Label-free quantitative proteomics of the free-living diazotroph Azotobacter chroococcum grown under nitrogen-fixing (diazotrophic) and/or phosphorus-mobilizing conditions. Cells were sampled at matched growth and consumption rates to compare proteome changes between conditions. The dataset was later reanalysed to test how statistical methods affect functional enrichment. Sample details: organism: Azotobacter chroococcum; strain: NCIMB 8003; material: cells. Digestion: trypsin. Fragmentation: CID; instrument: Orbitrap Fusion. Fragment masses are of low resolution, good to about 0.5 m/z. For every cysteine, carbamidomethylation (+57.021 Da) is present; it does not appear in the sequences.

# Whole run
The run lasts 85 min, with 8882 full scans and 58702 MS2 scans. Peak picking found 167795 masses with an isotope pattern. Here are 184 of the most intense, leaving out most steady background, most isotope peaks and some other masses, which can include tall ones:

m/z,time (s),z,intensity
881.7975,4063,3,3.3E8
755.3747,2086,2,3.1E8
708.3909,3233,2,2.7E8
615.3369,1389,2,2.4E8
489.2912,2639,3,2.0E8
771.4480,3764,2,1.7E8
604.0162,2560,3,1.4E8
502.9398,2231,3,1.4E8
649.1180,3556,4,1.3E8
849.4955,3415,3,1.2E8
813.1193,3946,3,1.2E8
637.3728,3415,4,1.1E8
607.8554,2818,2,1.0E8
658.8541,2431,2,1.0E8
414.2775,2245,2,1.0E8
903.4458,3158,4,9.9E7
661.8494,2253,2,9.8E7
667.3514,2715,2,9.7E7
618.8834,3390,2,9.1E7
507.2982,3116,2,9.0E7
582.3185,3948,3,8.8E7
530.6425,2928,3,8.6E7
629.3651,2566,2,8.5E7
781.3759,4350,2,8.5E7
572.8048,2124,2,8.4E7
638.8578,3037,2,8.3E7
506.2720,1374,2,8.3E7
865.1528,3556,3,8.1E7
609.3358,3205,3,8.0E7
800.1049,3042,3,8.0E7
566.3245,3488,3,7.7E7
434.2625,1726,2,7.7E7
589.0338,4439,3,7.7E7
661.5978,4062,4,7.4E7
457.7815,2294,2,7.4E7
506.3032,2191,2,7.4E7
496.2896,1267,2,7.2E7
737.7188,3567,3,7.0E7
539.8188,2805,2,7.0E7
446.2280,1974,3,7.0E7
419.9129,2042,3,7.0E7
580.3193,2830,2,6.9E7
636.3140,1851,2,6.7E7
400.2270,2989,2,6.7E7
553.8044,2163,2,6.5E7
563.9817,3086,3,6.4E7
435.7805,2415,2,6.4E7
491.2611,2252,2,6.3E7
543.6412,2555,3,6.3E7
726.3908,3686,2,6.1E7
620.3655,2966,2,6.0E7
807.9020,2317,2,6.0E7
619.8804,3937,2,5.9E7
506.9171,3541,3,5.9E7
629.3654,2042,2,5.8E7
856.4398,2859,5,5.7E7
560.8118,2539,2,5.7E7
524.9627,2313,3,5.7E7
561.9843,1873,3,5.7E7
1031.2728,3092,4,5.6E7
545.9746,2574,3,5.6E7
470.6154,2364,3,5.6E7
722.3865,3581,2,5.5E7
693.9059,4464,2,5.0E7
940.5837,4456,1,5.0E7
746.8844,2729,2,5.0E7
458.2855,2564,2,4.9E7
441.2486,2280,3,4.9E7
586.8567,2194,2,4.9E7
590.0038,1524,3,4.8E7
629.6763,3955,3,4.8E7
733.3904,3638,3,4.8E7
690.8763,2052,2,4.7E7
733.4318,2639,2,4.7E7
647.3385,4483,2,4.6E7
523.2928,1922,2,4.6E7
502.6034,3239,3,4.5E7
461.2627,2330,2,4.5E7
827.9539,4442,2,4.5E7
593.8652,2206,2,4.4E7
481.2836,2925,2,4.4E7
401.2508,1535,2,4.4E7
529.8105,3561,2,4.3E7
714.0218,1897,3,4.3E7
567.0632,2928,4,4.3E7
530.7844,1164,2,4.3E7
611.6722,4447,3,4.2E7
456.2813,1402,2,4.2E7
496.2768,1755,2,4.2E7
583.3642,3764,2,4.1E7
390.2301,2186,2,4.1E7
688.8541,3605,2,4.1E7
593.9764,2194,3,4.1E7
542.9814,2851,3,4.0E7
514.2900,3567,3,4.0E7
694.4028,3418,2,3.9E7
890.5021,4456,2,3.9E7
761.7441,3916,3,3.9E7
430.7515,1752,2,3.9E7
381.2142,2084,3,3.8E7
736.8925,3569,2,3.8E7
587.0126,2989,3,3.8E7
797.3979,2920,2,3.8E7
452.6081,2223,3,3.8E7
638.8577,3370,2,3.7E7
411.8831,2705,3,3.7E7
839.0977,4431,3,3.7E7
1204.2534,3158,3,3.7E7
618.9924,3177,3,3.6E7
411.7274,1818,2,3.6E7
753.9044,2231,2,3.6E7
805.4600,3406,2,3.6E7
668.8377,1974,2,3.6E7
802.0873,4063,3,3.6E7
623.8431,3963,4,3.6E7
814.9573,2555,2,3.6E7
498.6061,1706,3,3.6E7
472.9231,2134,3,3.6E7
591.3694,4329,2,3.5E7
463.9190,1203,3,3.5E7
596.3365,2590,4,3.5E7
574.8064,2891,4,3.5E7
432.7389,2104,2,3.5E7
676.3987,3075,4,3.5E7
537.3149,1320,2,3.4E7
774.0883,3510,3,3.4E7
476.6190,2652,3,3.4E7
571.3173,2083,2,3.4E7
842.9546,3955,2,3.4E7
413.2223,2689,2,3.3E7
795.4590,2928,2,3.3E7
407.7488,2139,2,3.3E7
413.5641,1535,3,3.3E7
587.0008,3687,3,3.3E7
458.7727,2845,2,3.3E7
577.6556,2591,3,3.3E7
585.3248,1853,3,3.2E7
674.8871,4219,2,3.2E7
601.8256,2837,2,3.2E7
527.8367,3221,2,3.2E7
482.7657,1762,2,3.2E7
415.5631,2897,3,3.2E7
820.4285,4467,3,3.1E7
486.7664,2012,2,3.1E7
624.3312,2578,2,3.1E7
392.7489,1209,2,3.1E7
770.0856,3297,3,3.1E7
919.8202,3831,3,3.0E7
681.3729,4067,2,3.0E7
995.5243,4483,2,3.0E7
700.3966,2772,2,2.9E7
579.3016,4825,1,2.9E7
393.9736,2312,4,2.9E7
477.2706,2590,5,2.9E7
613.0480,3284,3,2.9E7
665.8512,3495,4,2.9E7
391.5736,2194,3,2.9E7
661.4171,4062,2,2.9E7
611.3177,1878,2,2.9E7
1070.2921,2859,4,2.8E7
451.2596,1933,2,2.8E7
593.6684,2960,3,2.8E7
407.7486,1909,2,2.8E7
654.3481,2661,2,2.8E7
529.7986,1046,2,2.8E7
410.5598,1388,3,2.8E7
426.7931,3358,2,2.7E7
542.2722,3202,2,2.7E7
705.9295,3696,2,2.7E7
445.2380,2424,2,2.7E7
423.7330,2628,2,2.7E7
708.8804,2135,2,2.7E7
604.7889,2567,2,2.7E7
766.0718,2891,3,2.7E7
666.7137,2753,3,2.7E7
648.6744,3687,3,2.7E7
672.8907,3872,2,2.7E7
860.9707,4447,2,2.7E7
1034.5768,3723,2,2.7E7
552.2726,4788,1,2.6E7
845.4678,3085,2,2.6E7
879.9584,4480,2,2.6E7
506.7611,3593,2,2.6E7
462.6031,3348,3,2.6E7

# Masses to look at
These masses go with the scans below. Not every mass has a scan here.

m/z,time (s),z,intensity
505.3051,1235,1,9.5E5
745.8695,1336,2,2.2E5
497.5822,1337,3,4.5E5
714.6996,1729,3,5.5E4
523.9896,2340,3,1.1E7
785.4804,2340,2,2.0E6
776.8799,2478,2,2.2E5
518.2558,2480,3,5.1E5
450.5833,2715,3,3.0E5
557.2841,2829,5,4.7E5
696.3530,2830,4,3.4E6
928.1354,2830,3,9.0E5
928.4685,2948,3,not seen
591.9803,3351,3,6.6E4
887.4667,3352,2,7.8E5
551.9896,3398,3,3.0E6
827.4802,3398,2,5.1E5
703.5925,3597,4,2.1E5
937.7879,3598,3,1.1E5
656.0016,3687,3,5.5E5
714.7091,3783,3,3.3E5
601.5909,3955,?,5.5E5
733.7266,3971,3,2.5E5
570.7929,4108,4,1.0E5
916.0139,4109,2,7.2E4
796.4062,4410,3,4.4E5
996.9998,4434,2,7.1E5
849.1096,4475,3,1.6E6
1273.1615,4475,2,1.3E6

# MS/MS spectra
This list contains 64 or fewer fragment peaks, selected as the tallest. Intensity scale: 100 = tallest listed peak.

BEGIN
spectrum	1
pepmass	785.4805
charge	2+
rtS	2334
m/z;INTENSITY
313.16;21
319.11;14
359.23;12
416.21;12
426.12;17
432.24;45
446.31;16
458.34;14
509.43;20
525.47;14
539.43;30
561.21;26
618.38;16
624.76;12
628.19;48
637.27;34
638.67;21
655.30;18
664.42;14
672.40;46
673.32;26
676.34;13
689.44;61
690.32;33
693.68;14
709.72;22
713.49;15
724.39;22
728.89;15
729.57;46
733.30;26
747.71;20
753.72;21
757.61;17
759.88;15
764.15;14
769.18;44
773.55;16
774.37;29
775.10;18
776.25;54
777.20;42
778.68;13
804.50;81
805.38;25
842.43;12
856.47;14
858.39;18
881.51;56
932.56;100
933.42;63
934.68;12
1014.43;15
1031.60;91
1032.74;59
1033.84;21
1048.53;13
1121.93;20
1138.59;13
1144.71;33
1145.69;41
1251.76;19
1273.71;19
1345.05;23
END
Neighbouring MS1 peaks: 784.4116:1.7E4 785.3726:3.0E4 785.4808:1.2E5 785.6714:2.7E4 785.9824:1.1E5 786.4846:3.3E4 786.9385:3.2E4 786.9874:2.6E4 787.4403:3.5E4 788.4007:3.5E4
Peptide: ILAQLVKDKELGSR
Assignment confidence: 50%
Next best: ILAQLVKDKEIGSR [50%]
Fragment matches (best match):
y(3) 319.11
y(4) 432.24
b(5) 539.43
y(5) 561.21
y(11)++ 637.27
y(12)++ or y(6)-NH3 672.40
y(6) 689.44
y(6) isotope 690.32
y(13)++ 728.89
precursor-H2O++ 776.25
y(7) 804.50
y(7) isotope 805.38
b(8) 881.51
y(8) 932.56
y(8) isotope 933.42
y(9) 1031.60
y(9) isotope 1032.74
b(10) 1138.59
y(10) 1144.71
b(11) 1251.76

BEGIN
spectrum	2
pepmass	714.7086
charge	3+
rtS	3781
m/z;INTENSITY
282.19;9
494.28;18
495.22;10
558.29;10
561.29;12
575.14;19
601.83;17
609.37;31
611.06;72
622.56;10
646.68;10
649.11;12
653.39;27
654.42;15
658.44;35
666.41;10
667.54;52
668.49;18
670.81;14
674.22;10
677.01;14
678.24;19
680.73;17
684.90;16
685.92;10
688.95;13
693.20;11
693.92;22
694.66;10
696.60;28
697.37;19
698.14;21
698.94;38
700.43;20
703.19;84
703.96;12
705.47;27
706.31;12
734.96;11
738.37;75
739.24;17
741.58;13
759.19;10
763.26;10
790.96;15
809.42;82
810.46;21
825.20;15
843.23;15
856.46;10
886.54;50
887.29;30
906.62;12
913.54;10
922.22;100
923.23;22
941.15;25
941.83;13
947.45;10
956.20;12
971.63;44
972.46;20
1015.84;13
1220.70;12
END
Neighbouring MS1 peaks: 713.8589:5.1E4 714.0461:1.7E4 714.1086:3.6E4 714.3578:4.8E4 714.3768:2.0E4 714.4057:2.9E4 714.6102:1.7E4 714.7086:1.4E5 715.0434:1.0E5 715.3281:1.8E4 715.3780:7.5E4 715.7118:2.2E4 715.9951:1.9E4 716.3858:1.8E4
Peptide: LSVASSEHPLQALAEDYVGR
Assignment confidence: 99%
Fragment matches:
b(3)-H2O 282.19
y(4) 494.28
y(10)++ 561.29
y(5) 609.37
b(12)++ 611.06
b(13)-H2O++ 658.44
y(12)++ 666.41
b(13)++ 667.54
b(7) 674.22
b(14)++ 703.19
y(13)++ 734.96
y(6) 738.37
y(6) isotope 739.24
y(7) 809.42
y(7) isotope 810.46
b(16)++ 825.20
y(15)++ 843.23
y(16)++ 886.54
b(17)++ 906.62
y(17)++ 922.22
b(18)++ 956.20
y(18)++ 971.63
b(12) 1220.70

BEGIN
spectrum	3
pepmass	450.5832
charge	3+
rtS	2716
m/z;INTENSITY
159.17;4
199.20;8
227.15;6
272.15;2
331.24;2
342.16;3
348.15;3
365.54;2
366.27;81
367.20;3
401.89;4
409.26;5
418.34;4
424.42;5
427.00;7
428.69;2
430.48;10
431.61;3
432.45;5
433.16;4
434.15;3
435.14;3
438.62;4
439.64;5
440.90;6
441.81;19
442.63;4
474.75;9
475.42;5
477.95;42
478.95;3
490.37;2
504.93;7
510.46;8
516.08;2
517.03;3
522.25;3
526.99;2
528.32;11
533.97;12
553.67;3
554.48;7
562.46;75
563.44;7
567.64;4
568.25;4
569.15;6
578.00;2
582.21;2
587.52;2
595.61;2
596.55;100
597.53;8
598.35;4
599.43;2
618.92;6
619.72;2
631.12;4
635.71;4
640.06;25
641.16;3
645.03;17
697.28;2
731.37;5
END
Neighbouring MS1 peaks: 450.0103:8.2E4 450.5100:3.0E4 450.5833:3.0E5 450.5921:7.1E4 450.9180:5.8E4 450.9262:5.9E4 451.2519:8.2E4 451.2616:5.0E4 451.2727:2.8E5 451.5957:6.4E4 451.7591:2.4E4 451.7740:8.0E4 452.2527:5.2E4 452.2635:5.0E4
Peptide: ASGDAAELLIHPR
Assignment confidence: 99%
Fragment matches:
b(2) 159.17
y(2) 272.15
b(4) 331.24
y(3) 409.26
y(7)-H2O++ 430.48
y(8)++ 474.75
y(9)++ 510.46
y(4) 522.25
y(11)++ 596.55
y(12)++ 640.06

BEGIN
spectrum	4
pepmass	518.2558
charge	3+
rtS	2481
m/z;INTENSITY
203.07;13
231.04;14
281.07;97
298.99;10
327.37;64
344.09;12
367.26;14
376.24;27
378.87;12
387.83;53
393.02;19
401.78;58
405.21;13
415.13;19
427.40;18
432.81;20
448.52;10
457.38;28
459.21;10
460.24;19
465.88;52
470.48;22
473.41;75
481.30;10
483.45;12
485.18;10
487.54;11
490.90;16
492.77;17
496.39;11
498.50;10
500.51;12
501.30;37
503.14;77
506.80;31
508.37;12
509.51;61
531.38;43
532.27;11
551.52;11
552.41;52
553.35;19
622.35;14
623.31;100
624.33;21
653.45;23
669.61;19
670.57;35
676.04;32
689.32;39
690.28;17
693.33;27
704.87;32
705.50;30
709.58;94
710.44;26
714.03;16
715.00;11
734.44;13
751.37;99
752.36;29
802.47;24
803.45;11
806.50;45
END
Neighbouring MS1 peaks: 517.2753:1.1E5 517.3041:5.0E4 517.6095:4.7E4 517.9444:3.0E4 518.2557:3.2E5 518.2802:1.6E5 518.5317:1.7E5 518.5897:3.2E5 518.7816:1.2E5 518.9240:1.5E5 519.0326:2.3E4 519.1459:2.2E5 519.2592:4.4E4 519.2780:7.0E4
Peptide: AMKDNELQAFEEK
Assignment confidence: 99%
Fragment matches:
b(2) 203.07
y(6)++ 376.24
b(7)++ 401.78
y(3) 405.21
y(7)++ 432.81
b(8)++ 465.88
b(9)++ 501.30
y(4) 552.41
y(4) isotope 553.35
y(5) 623.31
y(5) isotope 624.33
y(11)++ 676.04
b(6) 689.32
b(6) isotope 690.28
y(6) 751.37
y(6) isotope 752.36
b(7) 802.47
b(7) isotope 803.45

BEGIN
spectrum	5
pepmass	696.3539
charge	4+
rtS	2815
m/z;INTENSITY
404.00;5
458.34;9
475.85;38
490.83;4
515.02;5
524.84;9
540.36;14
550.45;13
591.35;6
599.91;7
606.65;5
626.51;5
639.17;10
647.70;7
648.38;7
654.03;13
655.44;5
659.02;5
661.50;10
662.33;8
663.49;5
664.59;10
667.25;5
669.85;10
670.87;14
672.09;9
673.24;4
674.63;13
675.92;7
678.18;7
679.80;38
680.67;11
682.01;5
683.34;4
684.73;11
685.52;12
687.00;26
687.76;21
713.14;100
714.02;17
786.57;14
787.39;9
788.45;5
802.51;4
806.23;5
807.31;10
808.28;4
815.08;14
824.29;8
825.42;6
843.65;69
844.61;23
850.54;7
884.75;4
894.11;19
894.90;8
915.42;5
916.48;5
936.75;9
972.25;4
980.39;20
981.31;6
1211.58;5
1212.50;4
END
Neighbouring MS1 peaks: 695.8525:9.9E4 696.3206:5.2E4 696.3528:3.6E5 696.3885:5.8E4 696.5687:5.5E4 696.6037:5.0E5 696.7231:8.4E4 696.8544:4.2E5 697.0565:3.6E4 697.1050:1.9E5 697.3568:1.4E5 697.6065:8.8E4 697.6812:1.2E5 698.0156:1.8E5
Peptide: YSDNGTSVSSVNFPEVALPSHPGKHR
Assignment confidence: 99%
Fragment matches:
y(8)++ 458.34
y(13)+++ 475.85
y(14)+++ 524.84
y(10)++ 550.45
y(11)++ 599.91
y(18)+++ 654.03
y(12)++ 664.59
b(13)-H2O++ 670.87
b(13)++ 679.80
y(19)+++ 687.00
y(13)++ 713.14
y(14)++ 786.57
b(8)-NH3 807.31
b(8)-NH3 isotope 808.28
b(8) 824.29
y(15)++ 843.65
y(8) 915.42
y(17)++ 936.75
b(10)-H2O or y(18)++ 980.39
b(12) 1211.58
b(12) isotope 1212.50

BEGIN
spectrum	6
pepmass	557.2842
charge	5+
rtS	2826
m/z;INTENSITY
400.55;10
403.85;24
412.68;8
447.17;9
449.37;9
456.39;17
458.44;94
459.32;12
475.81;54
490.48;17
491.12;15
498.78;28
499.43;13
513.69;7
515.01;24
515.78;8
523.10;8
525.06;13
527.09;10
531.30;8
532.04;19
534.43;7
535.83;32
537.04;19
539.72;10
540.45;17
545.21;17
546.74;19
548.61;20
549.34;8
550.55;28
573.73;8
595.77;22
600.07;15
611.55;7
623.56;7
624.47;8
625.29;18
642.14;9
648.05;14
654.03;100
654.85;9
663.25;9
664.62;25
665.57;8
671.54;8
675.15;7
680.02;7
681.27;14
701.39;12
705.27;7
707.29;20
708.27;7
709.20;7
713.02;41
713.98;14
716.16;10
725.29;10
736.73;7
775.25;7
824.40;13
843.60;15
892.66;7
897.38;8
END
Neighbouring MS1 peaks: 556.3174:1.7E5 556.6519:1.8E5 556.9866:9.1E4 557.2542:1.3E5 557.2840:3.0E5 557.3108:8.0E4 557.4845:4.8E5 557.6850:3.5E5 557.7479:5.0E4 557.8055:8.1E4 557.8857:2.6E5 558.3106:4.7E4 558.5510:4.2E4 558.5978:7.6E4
The same neutral mass as scan 5, in a different charge state and at about the same time. Recurring here: that scan's b(8), b(13)++, y(8)++, y(13)++, y(13)+++, y(15)++ and y(18)+++.
Peptide: YSDNGTSVSSVNFPEVALPSHPGKHR
Assignment confidence: 99%
Fragment matches:
y(8)++ 458.44
y(13)+++ 475.81
y(18)+++ 654.03
b(13)++ 680.02
b(7)-H2O 707.29
y(13)++ 713.02
b(7) 725.29
b(8) 824.40
y(15)++ 843.60

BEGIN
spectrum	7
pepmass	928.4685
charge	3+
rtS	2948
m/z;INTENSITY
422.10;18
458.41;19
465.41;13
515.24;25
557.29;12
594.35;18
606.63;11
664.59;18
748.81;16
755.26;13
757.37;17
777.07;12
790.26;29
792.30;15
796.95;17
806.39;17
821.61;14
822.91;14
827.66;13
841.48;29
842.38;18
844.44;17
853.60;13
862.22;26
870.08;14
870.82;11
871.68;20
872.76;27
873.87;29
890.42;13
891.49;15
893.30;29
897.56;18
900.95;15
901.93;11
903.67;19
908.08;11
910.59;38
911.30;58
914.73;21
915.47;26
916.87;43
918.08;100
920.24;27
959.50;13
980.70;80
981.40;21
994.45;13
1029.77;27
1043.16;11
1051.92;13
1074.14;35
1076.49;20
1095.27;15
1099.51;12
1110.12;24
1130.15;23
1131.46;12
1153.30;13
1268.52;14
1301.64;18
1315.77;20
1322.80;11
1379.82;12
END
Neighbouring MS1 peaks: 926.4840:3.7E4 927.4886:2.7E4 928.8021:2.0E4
Peptide: YSDNGTSVSSVNFPEVALPSHPGKHR isolated at M+1
Assignment confidence: 40%
Next best: YSDNGTSVSSVN(deam)FPEVALPSHPGKHR [10%]
Fragment matches (best match):
y(8)++ 458.41
y(5) 594.35
y(12)++ 664.59
b(8)-H2O or y(23)+++ 806.39
y(16)++ or b(9)-H2O 893.30
y(8)-H2O 897.56
b(9) 911.30
y(8) 915.47
b(10)-NH3 981.40
y(19)++ 1029.77
b(21)++ 1095.27
y(10) 1099.51

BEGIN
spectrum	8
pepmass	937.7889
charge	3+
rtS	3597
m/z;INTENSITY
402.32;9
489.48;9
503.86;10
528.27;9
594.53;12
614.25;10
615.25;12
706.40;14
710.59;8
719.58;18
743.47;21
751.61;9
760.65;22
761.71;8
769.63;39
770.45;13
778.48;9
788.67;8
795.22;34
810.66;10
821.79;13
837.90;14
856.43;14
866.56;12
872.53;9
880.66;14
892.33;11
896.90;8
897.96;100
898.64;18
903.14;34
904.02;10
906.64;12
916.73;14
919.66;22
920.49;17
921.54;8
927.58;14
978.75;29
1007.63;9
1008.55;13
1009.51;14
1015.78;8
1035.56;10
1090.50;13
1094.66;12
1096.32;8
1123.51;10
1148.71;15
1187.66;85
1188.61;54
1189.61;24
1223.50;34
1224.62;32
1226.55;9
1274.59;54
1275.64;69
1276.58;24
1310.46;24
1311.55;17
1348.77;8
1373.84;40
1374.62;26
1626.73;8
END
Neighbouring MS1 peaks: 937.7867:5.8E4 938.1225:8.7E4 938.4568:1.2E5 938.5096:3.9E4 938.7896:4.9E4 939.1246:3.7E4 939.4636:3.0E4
Peptide: VDYENRDDSESKVSPYALEYLYR
Assignment confidence: 99%
Fragment matches:
y(9)++ 594.53
y(4) 614.25
y(5) 743.47
y(12)++ 751.61
b(13)++ 769.63
y(13)++ 795.22
y(6) 856.43
y(21)+++ 866.56
b(7) 892.33
y(15)++ 903.14
y(7) 927.58
b(17)++ 978.75
b(8) 1007.63
y(8) 1090.50
b(9) 1094.66
y(18)++ 1096.32
y(9) 1187.66
y(9) isotope 1188.61
b(10) 1223.50
b(10) isotope 1224.62
y(10) 1274.59
b(11) 1310.46
b(11) isotope 1311.55
y(11) 1373.84

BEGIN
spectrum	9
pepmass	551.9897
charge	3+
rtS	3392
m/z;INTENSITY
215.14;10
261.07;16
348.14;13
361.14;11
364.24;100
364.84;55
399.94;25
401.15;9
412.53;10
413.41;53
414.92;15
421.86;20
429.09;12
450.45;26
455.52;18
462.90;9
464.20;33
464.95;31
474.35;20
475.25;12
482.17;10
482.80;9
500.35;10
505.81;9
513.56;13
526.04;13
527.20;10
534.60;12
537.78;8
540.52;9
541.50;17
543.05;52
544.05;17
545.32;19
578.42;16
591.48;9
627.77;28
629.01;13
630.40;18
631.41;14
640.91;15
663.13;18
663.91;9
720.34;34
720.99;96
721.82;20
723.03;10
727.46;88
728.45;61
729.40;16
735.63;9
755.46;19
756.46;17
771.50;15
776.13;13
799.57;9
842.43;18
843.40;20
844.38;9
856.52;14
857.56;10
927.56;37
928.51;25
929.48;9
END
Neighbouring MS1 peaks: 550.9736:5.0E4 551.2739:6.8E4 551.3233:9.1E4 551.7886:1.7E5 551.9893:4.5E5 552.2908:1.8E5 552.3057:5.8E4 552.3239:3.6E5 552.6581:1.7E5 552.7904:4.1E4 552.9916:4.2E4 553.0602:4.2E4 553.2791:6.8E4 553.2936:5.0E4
Peptide: LTDAVEKVAPGVIWR
Assignment confidence: 99%
Fragment matches:
b(2) 215.14
y(2) 361.14
y(6)++ 364.24
y(7)++ 399.94
b(8)++ 429.09
b(9)++ 464.20
y(3) 474.35
b(5) 500.35
y(9)++ 513.56
b(11)++ 541.50
y(5) 630.40
y(12)++ 663.13
y(13)++ 720.34
y(6) 727.46
b(8) 856.52
b(8) isotope 857.56
b(9) 927.56
b(9) isotope 928.51

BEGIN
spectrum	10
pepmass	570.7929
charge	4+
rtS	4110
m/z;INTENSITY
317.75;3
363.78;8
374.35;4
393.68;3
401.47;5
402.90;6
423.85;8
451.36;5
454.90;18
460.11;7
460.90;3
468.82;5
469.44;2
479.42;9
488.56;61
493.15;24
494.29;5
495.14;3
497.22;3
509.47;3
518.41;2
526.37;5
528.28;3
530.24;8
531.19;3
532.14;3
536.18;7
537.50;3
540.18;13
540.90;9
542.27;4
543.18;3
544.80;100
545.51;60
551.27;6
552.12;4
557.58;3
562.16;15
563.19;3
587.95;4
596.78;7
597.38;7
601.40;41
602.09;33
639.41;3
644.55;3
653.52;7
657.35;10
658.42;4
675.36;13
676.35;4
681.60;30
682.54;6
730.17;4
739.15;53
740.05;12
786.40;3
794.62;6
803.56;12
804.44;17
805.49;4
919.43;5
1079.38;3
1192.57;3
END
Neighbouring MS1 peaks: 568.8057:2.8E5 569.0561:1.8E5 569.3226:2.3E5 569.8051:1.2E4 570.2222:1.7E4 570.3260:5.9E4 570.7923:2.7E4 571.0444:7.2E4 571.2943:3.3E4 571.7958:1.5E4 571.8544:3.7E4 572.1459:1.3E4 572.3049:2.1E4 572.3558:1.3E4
Peptide: ERFELEDCLIEVLHNAHR
Assignment confidence: 99%
Fragment matches:
y(7)++ 423.85
y(11)+++ 454.90
y(4)-H2O or y(8)-H2O++ 479.42
y(8)++ 488.56
y(12)+++ 493.15
y(4) 497.22
b(8)++ 540.18
y(9)++ 544.80
b(4) 562.16
b(4) isotope 563.19
b(9)++ 596.78
y(10)++ 601.40
b(10)++ 653.52
b(5)-H2O or b(16)+++ 657.35
b(5) 675.36
b(5) isotope 676.35
y(11)++ 681.60
y(12)++ 739.15
b(6)-H2O 786.40
y(13)++ 803.56
b(6) 804.44
b(6) isotope 805.49
b(7) 919.43
b(8) 1079.38
b(9) 1192.57

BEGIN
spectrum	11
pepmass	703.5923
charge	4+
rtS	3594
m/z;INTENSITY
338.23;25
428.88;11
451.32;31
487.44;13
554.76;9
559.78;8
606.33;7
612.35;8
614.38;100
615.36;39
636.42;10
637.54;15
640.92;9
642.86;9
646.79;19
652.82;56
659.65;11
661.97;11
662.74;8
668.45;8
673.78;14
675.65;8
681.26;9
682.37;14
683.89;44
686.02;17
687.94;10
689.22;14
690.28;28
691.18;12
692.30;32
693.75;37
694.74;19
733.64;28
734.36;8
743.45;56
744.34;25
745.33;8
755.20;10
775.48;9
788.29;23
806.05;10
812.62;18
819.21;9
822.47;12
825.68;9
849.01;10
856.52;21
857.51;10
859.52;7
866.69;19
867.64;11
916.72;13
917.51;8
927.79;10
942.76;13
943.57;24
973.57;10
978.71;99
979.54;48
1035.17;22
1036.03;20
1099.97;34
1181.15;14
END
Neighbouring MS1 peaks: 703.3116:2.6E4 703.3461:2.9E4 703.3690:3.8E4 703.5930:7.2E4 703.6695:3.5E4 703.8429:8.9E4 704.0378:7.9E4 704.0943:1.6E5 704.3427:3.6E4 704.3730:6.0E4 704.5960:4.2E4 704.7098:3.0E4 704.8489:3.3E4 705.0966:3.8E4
The same neutral mass as scan 8, in a different charge state and at about the same time. The peaks in common include that scan's b(17)++, y(4), y(5) and y(6).
Peptide: VDYENRDDSESKVSPYALEYLYR
Assignment confidence: 99%
Fragment matches:
y(2) 338.23
y(6)++ 428.88
y(3) 451.32
b(10)++ 612.35
y(4) 614.38
y(4) isotope 615.36
b(17)+++ 652.82
y(5) 743.45
y(5) isotope 744.34
y(6) 856.52
y(6) isotope 857.51
y(14)++ 859.52
b(17)++ 978.71
b(18)++ 1035.17
b(19)++ 1099.97
b(20)++ 1181.15

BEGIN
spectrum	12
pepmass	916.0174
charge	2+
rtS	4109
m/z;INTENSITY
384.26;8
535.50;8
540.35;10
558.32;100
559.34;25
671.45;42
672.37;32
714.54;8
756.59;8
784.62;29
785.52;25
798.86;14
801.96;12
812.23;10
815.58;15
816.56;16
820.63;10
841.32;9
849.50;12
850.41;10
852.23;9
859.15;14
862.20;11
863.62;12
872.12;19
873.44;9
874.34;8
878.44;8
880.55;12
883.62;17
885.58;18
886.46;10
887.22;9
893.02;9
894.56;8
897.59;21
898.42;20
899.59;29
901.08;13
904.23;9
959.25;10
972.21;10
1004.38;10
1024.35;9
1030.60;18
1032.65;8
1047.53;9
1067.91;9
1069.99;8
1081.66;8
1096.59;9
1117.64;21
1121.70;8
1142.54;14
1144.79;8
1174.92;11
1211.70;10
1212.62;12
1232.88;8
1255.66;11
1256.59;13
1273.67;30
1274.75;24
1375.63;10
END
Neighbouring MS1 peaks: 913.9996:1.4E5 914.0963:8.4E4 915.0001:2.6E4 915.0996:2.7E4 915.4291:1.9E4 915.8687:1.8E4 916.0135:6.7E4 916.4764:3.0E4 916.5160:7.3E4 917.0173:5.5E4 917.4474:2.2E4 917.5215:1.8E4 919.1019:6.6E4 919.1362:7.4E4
Peptide: SLAGQYDQAILLPNSLK
Assignment confidence: 99%
Fragment matches:
y(5)-H2O 540.35
y(5) 558.32
y(5) isotope 559.34
y(6) 671.45
y(7) 784.62
y(8)-NH3 880.55
y(8) 897.59
b(10) 1047.53
y(10) 1096.59
b(11)-H2O 1142.54
y(11) 1211.70
b(12)-H2O 1255.66
b(12) 1273.67
b(12) isotope 1274.75

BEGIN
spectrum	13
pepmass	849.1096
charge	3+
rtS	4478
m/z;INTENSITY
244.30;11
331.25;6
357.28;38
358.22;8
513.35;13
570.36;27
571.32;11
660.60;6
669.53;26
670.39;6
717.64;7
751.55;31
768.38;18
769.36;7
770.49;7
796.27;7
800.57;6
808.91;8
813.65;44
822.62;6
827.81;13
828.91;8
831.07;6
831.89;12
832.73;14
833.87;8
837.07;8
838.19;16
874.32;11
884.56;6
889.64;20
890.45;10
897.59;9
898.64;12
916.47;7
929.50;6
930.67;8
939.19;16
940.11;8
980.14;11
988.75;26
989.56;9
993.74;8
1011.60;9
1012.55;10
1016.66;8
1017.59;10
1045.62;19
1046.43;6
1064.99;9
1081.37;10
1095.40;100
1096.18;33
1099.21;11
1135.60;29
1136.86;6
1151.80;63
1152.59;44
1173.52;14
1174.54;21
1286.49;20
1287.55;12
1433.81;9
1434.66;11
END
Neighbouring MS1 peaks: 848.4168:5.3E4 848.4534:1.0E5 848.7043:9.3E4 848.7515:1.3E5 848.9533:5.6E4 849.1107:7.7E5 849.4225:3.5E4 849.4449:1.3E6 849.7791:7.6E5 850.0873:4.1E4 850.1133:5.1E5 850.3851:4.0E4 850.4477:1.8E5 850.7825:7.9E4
Peptide: FEPADEGQEGLLFTNEVVGGVIPK
Assignment confidence: 99%
Fragment matches:
y(2) 244.30
y(3) 357.28
y(3) isotope 358.22
y(5) 513.35
y(6) 570.36
y(6) isotope 571.32
y(7) 669.53
y(7) isotope 670.39
y(8)-NH3 751.55
b(8) 874.32
b(16)++ 889.64
y(9) 897.59
y(18)++ 929.50
b(17)++ 939.19
b(18)++ 988.75
y(19)++ 993.74
y(10) 1011.60
b(20)++ 1045.62
b(21)++ 1095.40
b(22)++ 1151.80
b(11) 1173.52
b(12) 1286.49
b(12) isotope 1287.55
b(13) 1433.81

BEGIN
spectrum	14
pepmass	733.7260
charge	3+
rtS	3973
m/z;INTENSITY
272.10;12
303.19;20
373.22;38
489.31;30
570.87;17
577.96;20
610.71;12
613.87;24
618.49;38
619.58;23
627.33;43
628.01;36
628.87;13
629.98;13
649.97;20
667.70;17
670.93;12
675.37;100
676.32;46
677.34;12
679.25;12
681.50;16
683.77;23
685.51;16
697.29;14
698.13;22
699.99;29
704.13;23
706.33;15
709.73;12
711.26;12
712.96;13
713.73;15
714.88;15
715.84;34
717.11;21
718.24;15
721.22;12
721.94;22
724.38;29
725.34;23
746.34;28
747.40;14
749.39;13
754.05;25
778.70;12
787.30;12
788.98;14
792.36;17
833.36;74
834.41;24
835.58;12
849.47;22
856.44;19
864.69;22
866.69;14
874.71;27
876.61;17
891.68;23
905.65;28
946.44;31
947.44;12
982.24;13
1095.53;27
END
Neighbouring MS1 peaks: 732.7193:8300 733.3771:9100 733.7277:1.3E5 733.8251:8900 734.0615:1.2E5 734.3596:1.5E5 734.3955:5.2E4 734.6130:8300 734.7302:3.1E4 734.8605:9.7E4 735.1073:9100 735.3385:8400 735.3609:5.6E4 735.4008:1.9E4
Peptide: TRDVAELIGAQVLSAGEADQR
Assignment confidence: 99%
Fragment matches:
y(2) 303.19
b(3) 373.22
y(4) 489.31
b(11)++ 577.96
y(5) or b(12)-H2O++ 618.49
b(12)++ 627.33
y(6) 675.37
y(6) isotope 676.32
y(7) 746.34
y(7) isotope 747.40
b(15)-H2O++ 754.05
y(8) 833.36
y(8) isotope 834.41
y(17)++ 864.69
b(18)++ 891.68
y(9) 946.44
y(9) isotope 947.44

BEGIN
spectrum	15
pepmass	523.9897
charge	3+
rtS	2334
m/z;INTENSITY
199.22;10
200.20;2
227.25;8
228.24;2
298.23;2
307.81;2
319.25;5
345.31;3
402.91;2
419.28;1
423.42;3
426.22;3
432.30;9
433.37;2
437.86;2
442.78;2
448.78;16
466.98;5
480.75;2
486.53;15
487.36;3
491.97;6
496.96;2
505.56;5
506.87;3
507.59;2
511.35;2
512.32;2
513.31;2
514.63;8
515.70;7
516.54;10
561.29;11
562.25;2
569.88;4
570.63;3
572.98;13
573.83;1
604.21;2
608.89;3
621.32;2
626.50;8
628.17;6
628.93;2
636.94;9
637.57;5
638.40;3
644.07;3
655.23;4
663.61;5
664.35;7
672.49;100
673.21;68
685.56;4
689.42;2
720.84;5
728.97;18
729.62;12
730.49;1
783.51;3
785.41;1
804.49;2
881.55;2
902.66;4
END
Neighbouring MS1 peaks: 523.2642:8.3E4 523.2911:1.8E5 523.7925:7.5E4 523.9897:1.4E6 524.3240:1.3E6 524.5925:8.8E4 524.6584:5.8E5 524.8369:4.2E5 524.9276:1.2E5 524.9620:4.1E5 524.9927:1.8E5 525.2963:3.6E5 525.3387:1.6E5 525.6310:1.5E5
Peptide: ILAQLVKDKELGSR
Assignment confidence: 50%
Next best: ILAQLVKDKEIGSR [50%]
Fragment matches (best match):
a(2) 199.22
b(2) 227.25
y(3) 319.25
b(4) 426.22
y(4) 432.30
y(4) isotope 433.37
y(12)+++ 448.78
y(8)++ 466.98
y(13)+++ 486.53
b(9)++ 505.56
y(9)++ 516.54
y(5) 561.29
y(5) isotope 562.25
b(10)++ 569.88
y(10)++ 572.98
b(11)++ 626.50
y(11)++ 636.94
y(12)++ 672.49
y(13)++ 728.97
y(7) 804.49
b(8) 881.55

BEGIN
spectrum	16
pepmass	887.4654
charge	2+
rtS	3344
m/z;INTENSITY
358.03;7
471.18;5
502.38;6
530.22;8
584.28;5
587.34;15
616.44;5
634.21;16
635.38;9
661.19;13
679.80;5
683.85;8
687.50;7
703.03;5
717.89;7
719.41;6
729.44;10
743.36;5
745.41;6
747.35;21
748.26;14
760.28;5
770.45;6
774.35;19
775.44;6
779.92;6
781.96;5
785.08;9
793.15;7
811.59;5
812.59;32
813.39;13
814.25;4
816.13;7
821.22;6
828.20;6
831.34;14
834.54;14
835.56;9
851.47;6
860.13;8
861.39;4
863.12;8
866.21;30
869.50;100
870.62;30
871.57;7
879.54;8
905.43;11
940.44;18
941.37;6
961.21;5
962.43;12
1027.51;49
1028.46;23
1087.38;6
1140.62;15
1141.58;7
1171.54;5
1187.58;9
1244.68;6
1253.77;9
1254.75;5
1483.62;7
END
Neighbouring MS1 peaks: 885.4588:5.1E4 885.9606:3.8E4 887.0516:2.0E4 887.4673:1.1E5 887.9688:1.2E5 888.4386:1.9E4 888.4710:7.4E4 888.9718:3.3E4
Peptide: LYDELISAGPQGPAAGSK
Assignment confidence: 99%
Fragment matches:
y(6) 530.22
y(7) 587.34
b(5)-H2O 616.44
b(5) 634.21
b(5) isotope 635.38
a(6) 719.41
b(6)-H2O 729.44
b(6) 747.35
y(9) 812.59
b(7) 834.54
b(7) isotope 835.56
y(10)-H2O 851.47
y(10) 869.50
y(10) isotope 870.62
b(8) 905.43
y(11) 940.44
y(11) isotope 941.37
b(9) 962.43
y(12) 1027.51
y(12) isotope 1028.46
y(13) 1140.62
y(13) isotope 1141.58
b(11) 1187.58
b(12) 1244.68
y(14) 1253.77
y(14) isotope 1254.75
b(15) 1483.62

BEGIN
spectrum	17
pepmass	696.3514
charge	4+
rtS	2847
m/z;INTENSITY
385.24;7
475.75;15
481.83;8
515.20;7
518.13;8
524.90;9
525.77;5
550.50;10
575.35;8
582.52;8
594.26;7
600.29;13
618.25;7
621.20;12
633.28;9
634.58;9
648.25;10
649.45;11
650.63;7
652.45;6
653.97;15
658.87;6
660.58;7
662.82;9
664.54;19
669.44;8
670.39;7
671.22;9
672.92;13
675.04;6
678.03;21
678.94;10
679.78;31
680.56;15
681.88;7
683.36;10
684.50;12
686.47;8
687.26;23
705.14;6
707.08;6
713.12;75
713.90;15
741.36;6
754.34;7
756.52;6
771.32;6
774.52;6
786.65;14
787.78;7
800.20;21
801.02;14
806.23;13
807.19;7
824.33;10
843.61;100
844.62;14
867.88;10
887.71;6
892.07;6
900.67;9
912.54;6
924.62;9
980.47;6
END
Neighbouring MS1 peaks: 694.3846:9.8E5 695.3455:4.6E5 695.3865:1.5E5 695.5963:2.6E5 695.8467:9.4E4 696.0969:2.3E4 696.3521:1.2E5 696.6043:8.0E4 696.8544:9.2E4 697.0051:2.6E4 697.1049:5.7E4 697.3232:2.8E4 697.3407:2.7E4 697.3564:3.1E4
The same neutral mass as scan 6, at another charge and at about the same time. Recurring here: scan 6's b(8), b(13)++, y(13)++, y(13)+++, y(15)++ and y(18)+++.
Peptide: YSDNGTSVSSVNFPEVALPSHPGKHR
Assignment confidence: 90%
Fragment matches:
y(13)+++ 475.75
y(14)+++ 524.90
y(10)++ 550.50
y(5) 594.26
b(6)-NH3 621.20
y(18)+++ 653.97
y(12)++ 664.54
b(13)++ 679.78
y(13)++ 713.12
y(14)++ 786.65
b(8) 824.33
y(15)++ 843.61

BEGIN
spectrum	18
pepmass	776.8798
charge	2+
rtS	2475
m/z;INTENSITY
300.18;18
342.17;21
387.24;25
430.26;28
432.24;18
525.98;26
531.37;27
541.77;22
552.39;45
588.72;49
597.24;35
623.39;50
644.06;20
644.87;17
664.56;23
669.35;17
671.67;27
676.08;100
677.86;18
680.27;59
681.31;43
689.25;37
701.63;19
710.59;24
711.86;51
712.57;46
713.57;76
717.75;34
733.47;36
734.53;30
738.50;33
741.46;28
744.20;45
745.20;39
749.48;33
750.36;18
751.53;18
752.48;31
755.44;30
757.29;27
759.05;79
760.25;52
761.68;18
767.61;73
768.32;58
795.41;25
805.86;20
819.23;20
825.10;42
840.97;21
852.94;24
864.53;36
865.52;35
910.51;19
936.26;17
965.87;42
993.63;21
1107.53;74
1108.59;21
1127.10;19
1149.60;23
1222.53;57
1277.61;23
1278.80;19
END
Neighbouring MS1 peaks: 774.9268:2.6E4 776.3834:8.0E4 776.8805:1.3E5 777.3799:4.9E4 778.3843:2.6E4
The same neutral mass as scan 4, at another charge and at about the same time. Shared peaks include that scan's b(6), y(4), y(5) and y(11)++.
Peptide: AMKDNELQAFEEK
Assignment confidence: 99%
Fragment matches:
y(3)-H2O 387.24
y(4) 552.39
y(5) 623.39
y(11)++ 676.08
b(6) 689.25
y(12)++ 741.46
precursor-H2O++ 767.61
y(7) 864.53
y(8) 993.63
y(9) 1107.53
y(9) isotope 1108.59
y(10) 1222.53
b(11) 1277.61
b(11) isotope 1278.80

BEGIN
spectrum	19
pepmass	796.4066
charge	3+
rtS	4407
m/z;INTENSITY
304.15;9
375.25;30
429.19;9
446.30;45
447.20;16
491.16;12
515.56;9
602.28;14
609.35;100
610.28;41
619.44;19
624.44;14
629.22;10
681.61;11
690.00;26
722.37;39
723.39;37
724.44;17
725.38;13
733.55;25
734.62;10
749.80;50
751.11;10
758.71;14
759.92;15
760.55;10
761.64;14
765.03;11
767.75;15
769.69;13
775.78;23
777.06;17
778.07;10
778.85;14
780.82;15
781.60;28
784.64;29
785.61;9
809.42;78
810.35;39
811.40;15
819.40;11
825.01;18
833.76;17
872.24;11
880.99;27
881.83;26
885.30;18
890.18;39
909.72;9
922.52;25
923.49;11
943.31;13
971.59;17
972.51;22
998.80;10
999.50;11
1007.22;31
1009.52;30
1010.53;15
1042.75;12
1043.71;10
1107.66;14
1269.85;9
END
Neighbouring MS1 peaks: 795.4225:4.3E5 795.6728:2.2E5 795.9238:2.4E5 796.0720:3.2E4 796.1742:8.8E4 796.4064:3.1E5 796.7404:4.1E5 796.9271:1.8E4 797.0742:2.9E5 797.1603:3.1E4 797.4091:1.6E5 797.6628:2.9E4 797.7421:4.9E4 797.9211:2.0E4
Peptide: QKQYAPMSIAEMSLSLYAAER
Assignment confidence: 99%
Fragment matches:
y(2) 304.15
y(3) 375.25
y(4) 446.30
y(4) isotope 447.20
b(5)-NH3 602.28
y(5) 609.35
y(5) isotope 610.28
b(5) 619.44
b(11)++ 624.44
b(12)++ 690.00
y(6) 722.37
b(13)++ 733.55
y(7) 809.42
y(7) isotope 810.35
b(15)++ 833.76
b(16)-H2O++ 880.99
y(16)++ 885.30
b(16)++ 890.18
y(8) 922.52
y(8) isotope 923.49
b(17)++ 971.59
b(18)++ 1007.22
y(9) 1009.52
y(9) isotope 1010.53
b(19)++ 1042.75

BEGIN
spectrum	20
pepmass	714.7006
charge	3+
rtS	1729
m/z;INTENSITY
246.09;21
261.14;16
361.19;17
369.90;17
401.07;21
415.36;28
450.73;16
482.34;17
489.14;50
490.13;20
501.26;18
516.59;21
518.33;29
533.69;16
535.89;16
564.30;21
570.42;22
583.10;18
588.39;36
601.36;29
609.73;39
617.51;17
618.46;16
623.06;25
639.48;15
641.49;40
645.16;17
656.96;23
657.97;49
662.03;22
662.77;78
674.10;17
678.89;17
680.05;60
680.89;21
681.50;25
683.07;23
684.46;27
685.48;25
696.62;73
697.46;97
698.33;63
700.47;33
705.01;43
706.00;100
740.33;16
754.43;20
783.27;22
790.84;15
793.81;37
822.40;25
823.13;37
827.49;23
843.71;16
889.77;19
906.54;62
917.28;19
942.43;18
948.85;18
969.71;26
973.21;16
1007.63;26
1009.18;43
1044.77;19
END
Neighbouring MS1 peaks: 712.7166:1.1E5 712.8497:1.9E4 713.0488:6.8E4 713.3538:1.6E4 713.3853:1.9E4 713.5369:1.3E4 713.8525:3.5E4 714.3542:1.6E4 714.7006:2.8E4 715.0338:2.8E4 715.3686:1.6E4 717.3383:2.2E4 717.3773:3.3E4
Peptide: KEQLGPEGYSELGHKGGEAR
Assignment confidence: 95%
Fragment matches:
y(2) 246.09
b(4)-NH3 482.34
y(5) 489.14
y(5) isotope 490.13
b(11)++ 609.73
y(6) 617.51
y(7) 754.43
y(15)++ 793.81
y(16)++ or b(8)-NH3 822.40
b(15)++ 827.49
b(18)++ 948.85
y(19)++ 1007.63

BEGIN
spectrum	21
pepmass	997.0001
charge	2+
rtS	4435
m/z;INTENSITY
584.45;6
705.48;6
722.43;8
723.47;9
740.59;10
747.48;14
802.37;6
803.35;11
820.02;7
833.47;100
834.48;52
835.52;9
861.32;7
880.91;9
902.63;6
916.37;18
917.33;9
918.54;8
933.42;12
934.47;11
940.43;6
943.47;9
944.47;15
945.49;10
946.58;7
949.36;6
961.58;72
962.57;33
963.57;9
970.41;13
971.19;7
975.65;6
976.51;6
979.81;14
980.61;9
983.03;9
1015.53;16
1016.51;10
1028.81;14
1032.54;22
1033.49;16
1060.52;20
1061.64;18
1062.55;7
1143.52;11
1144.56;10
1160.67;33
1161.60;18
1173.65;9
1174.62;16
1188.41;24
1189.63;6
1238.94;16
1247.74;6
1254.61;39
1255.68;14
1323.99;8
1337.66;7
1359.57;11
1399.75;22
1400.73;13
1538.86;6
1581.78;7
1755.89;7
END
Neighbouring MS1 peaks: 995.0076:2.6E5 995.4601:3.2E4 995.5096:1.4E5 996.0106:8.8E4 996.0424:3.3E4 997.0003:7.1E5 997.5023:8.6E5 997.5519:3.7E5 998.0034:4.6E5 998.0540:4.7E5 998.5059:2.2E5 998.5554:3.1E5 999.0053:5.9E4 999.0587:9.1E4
Peptide: NGQIDEYLVQPEDFGIR
Assignment confidence: 90%
Fragment matches:
b(7)-H2O 802.37
b(7)-NH3 803.35
y(7) 833.47
y(7) isotope 834.48
y(15)-H2O++ 902.63
b(8)-NH3 916.37
b(8)-NH3 isotope 917.33
b(8) 933.42
y(8)-H2O 943.47
y(8)-NH3 944.47
y(8)-NH3 isotope 945.49
y(8) 961.58
y(8) isotope 962.57
b(9)-NH3 1015.53
b(9)-NH3 isotope 1016.51
b(9) 1032.54
b(9) isotope 1033.49
y(9) 1060.52
b(10)-NH3 1143.52
b(10)-NH3 isotope 1144.56
b(10) 1160.67
b(10) isotope 1161.60
y(10) 1173.65

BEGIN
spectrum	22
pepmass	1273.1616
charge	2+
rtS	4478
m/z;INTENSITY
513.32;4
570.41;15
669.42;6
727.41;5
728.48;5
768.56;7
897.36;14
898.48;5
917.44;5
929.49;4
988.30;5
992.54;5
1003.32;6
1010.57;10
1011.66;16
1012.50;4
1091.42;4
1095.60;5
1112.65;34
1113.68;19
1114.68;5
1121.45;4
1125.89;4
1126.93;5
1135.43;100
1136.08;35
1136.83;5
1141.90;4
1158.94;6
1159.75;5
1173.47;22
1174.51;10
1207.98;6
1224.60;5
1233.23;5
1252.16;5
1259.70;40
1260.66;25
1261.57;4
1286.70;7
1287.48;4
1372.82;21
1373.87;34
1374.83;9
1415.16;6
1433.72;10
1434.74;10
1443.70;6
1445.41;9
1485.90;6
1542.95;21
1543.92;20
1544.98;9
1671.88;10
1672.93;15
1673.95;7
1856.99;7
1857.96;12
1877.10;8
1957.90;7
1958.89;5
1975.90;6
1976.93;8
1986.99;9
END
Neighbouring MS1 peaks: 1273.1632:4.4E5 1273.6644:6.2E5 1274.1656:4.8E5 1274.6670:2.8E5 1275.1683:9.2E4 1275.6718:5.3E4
Same neutral mass as scan 13, at another charge and at about the same time. Recurring here: scan 13's b(11), b(12), b(13), y(5), y(6), y(7) and y(10).
Peptide: FEPADEGQEGLLFTNEVVGGVIPK
Assignment confidence: 99%
Fragment matches:
y(5) 513.32
y(6) 570.41
y(7) 669.42
y(8) 768.56
b(9) 1003.32
y(10) 1011.66
y(10) isotope 1012.50
y(11)-NH3 1095.60
y(11) 1112.65
y(11) isotope 1113.68
y(22)++ 1135.43
b(11) 1173.47
b(11) isotope 1174.51
y(12) 1259.70
y(12) isotope 1260.66
b(12) 1286.70
y(13) 1372.82
b(13) 1433.72
b(13) isotope 1434.74
y(14) 1485.90
y(15) 1542.95
y(15) isotope 1543.92
y(16) 1671.88
y(18) 1856.99
b(18)-H2O 1957.90
b(18) 1975.90
b(18) isotope 1976.93

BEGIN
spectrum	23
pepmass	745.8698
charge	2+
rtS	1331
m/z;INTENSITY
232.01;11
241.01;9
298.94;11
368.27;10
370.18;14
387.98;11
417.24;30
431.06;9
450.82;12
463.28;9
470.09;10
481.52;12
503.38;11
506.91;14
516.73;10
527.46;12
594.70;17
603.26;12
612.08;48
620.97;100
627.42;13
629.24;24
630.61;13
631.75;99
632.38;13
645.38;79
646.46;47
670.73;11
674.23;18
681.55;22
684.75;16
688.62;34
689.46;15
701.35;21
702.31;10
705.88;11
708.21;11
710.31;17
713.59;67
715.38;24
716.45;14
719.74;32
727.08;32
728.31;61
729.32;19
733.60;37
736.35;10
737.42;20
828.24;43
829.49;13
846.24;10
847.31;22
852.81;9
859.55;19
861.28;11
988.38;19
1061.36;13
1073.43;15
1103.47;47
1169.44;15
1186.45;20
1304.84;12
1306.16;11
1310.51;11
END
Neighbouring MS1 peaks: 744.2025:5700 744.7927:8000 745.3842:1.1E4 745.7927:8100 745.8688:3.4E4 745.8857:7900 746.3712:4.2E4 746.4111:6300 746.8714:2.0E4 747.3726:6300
Peptide: SYHDETLPKDSAK
Assignment confidence: 99%
Fragment matches:
b(3)-H2O 370.18
b(3) 387.98
y(11)++ 620.97
b(5) 632.38
y(6) 645.38
b(7)-H2O 828.24
b(7) 846.24
y(8) 859.55
y(9) 988.38
y(10) 1103.47
b(10)-NH3 1169.44
b(10) 1186.45

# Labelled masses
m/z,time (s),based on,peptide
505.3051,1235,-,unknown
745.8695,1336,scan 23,SYHDETLPKDSAK
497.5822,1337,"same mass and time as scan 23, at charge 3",SYHDETLPKDSAK
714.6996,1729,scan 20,KEQLGPEGYSELGHKGGEAR
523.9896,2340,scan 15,ILAQLVKDKELGSR (I or L uncertain)
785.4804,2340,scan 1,ILAQLVKDKELGSR (I or L uncertain)
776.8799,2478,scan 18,AMKDNELQAFEEK
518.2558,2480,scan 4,AMKDNELQAFEEK
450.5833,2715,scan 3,ASGDAAELLIHPR
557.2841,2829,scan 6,YSDNGTSVSSVNFPEVALPSHPGKHR
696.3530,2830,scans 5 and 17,YSDNGTSVSSVNFPEVALPSHPGKHR
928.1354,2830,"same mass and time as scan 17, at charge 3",YSDNGTSVSSVNFPEVALPSHPGKHR
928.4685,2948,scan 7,YSDNGTSVSSVNFPEVALPSHPGKHR isolated at M+1 (only a guess)
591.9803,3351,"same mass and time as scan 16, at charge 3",LYDELISAGPQGPAAGSK
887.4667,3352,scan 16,LYDELISAGPQGPAAGSK
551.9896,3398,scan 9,LTDAVEKVAPGVIWR
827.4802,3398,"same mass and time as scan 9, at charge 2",LTDAVEKVAPGVIWR
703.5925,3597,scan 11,VDYENRDDSESKVSPYALEYLYR
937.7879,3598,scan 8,VDYENRDDSESKVSPYALEYLYR
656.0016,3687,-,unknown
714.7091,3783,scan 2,LSVASSEHPLQALAEDYVGR
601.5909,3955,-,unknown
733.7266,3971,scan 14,TRDVAELIGAQVLSAGEADQR
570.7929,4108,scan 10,ERFELEDCLIEVLHNAHR
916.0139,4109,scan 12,SLAGQYDQAILLPNSLK
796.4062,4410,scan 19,QKQYAPMSIAEMSLSLYAAER
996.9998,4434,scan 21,NGQIDEYLVQPEDFGIR
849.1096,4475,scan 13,FEPADEGQEGLLFTNEVVGGVIPK
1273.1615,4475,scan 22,FEPADEGQEGLLFTNEVVGGVIPK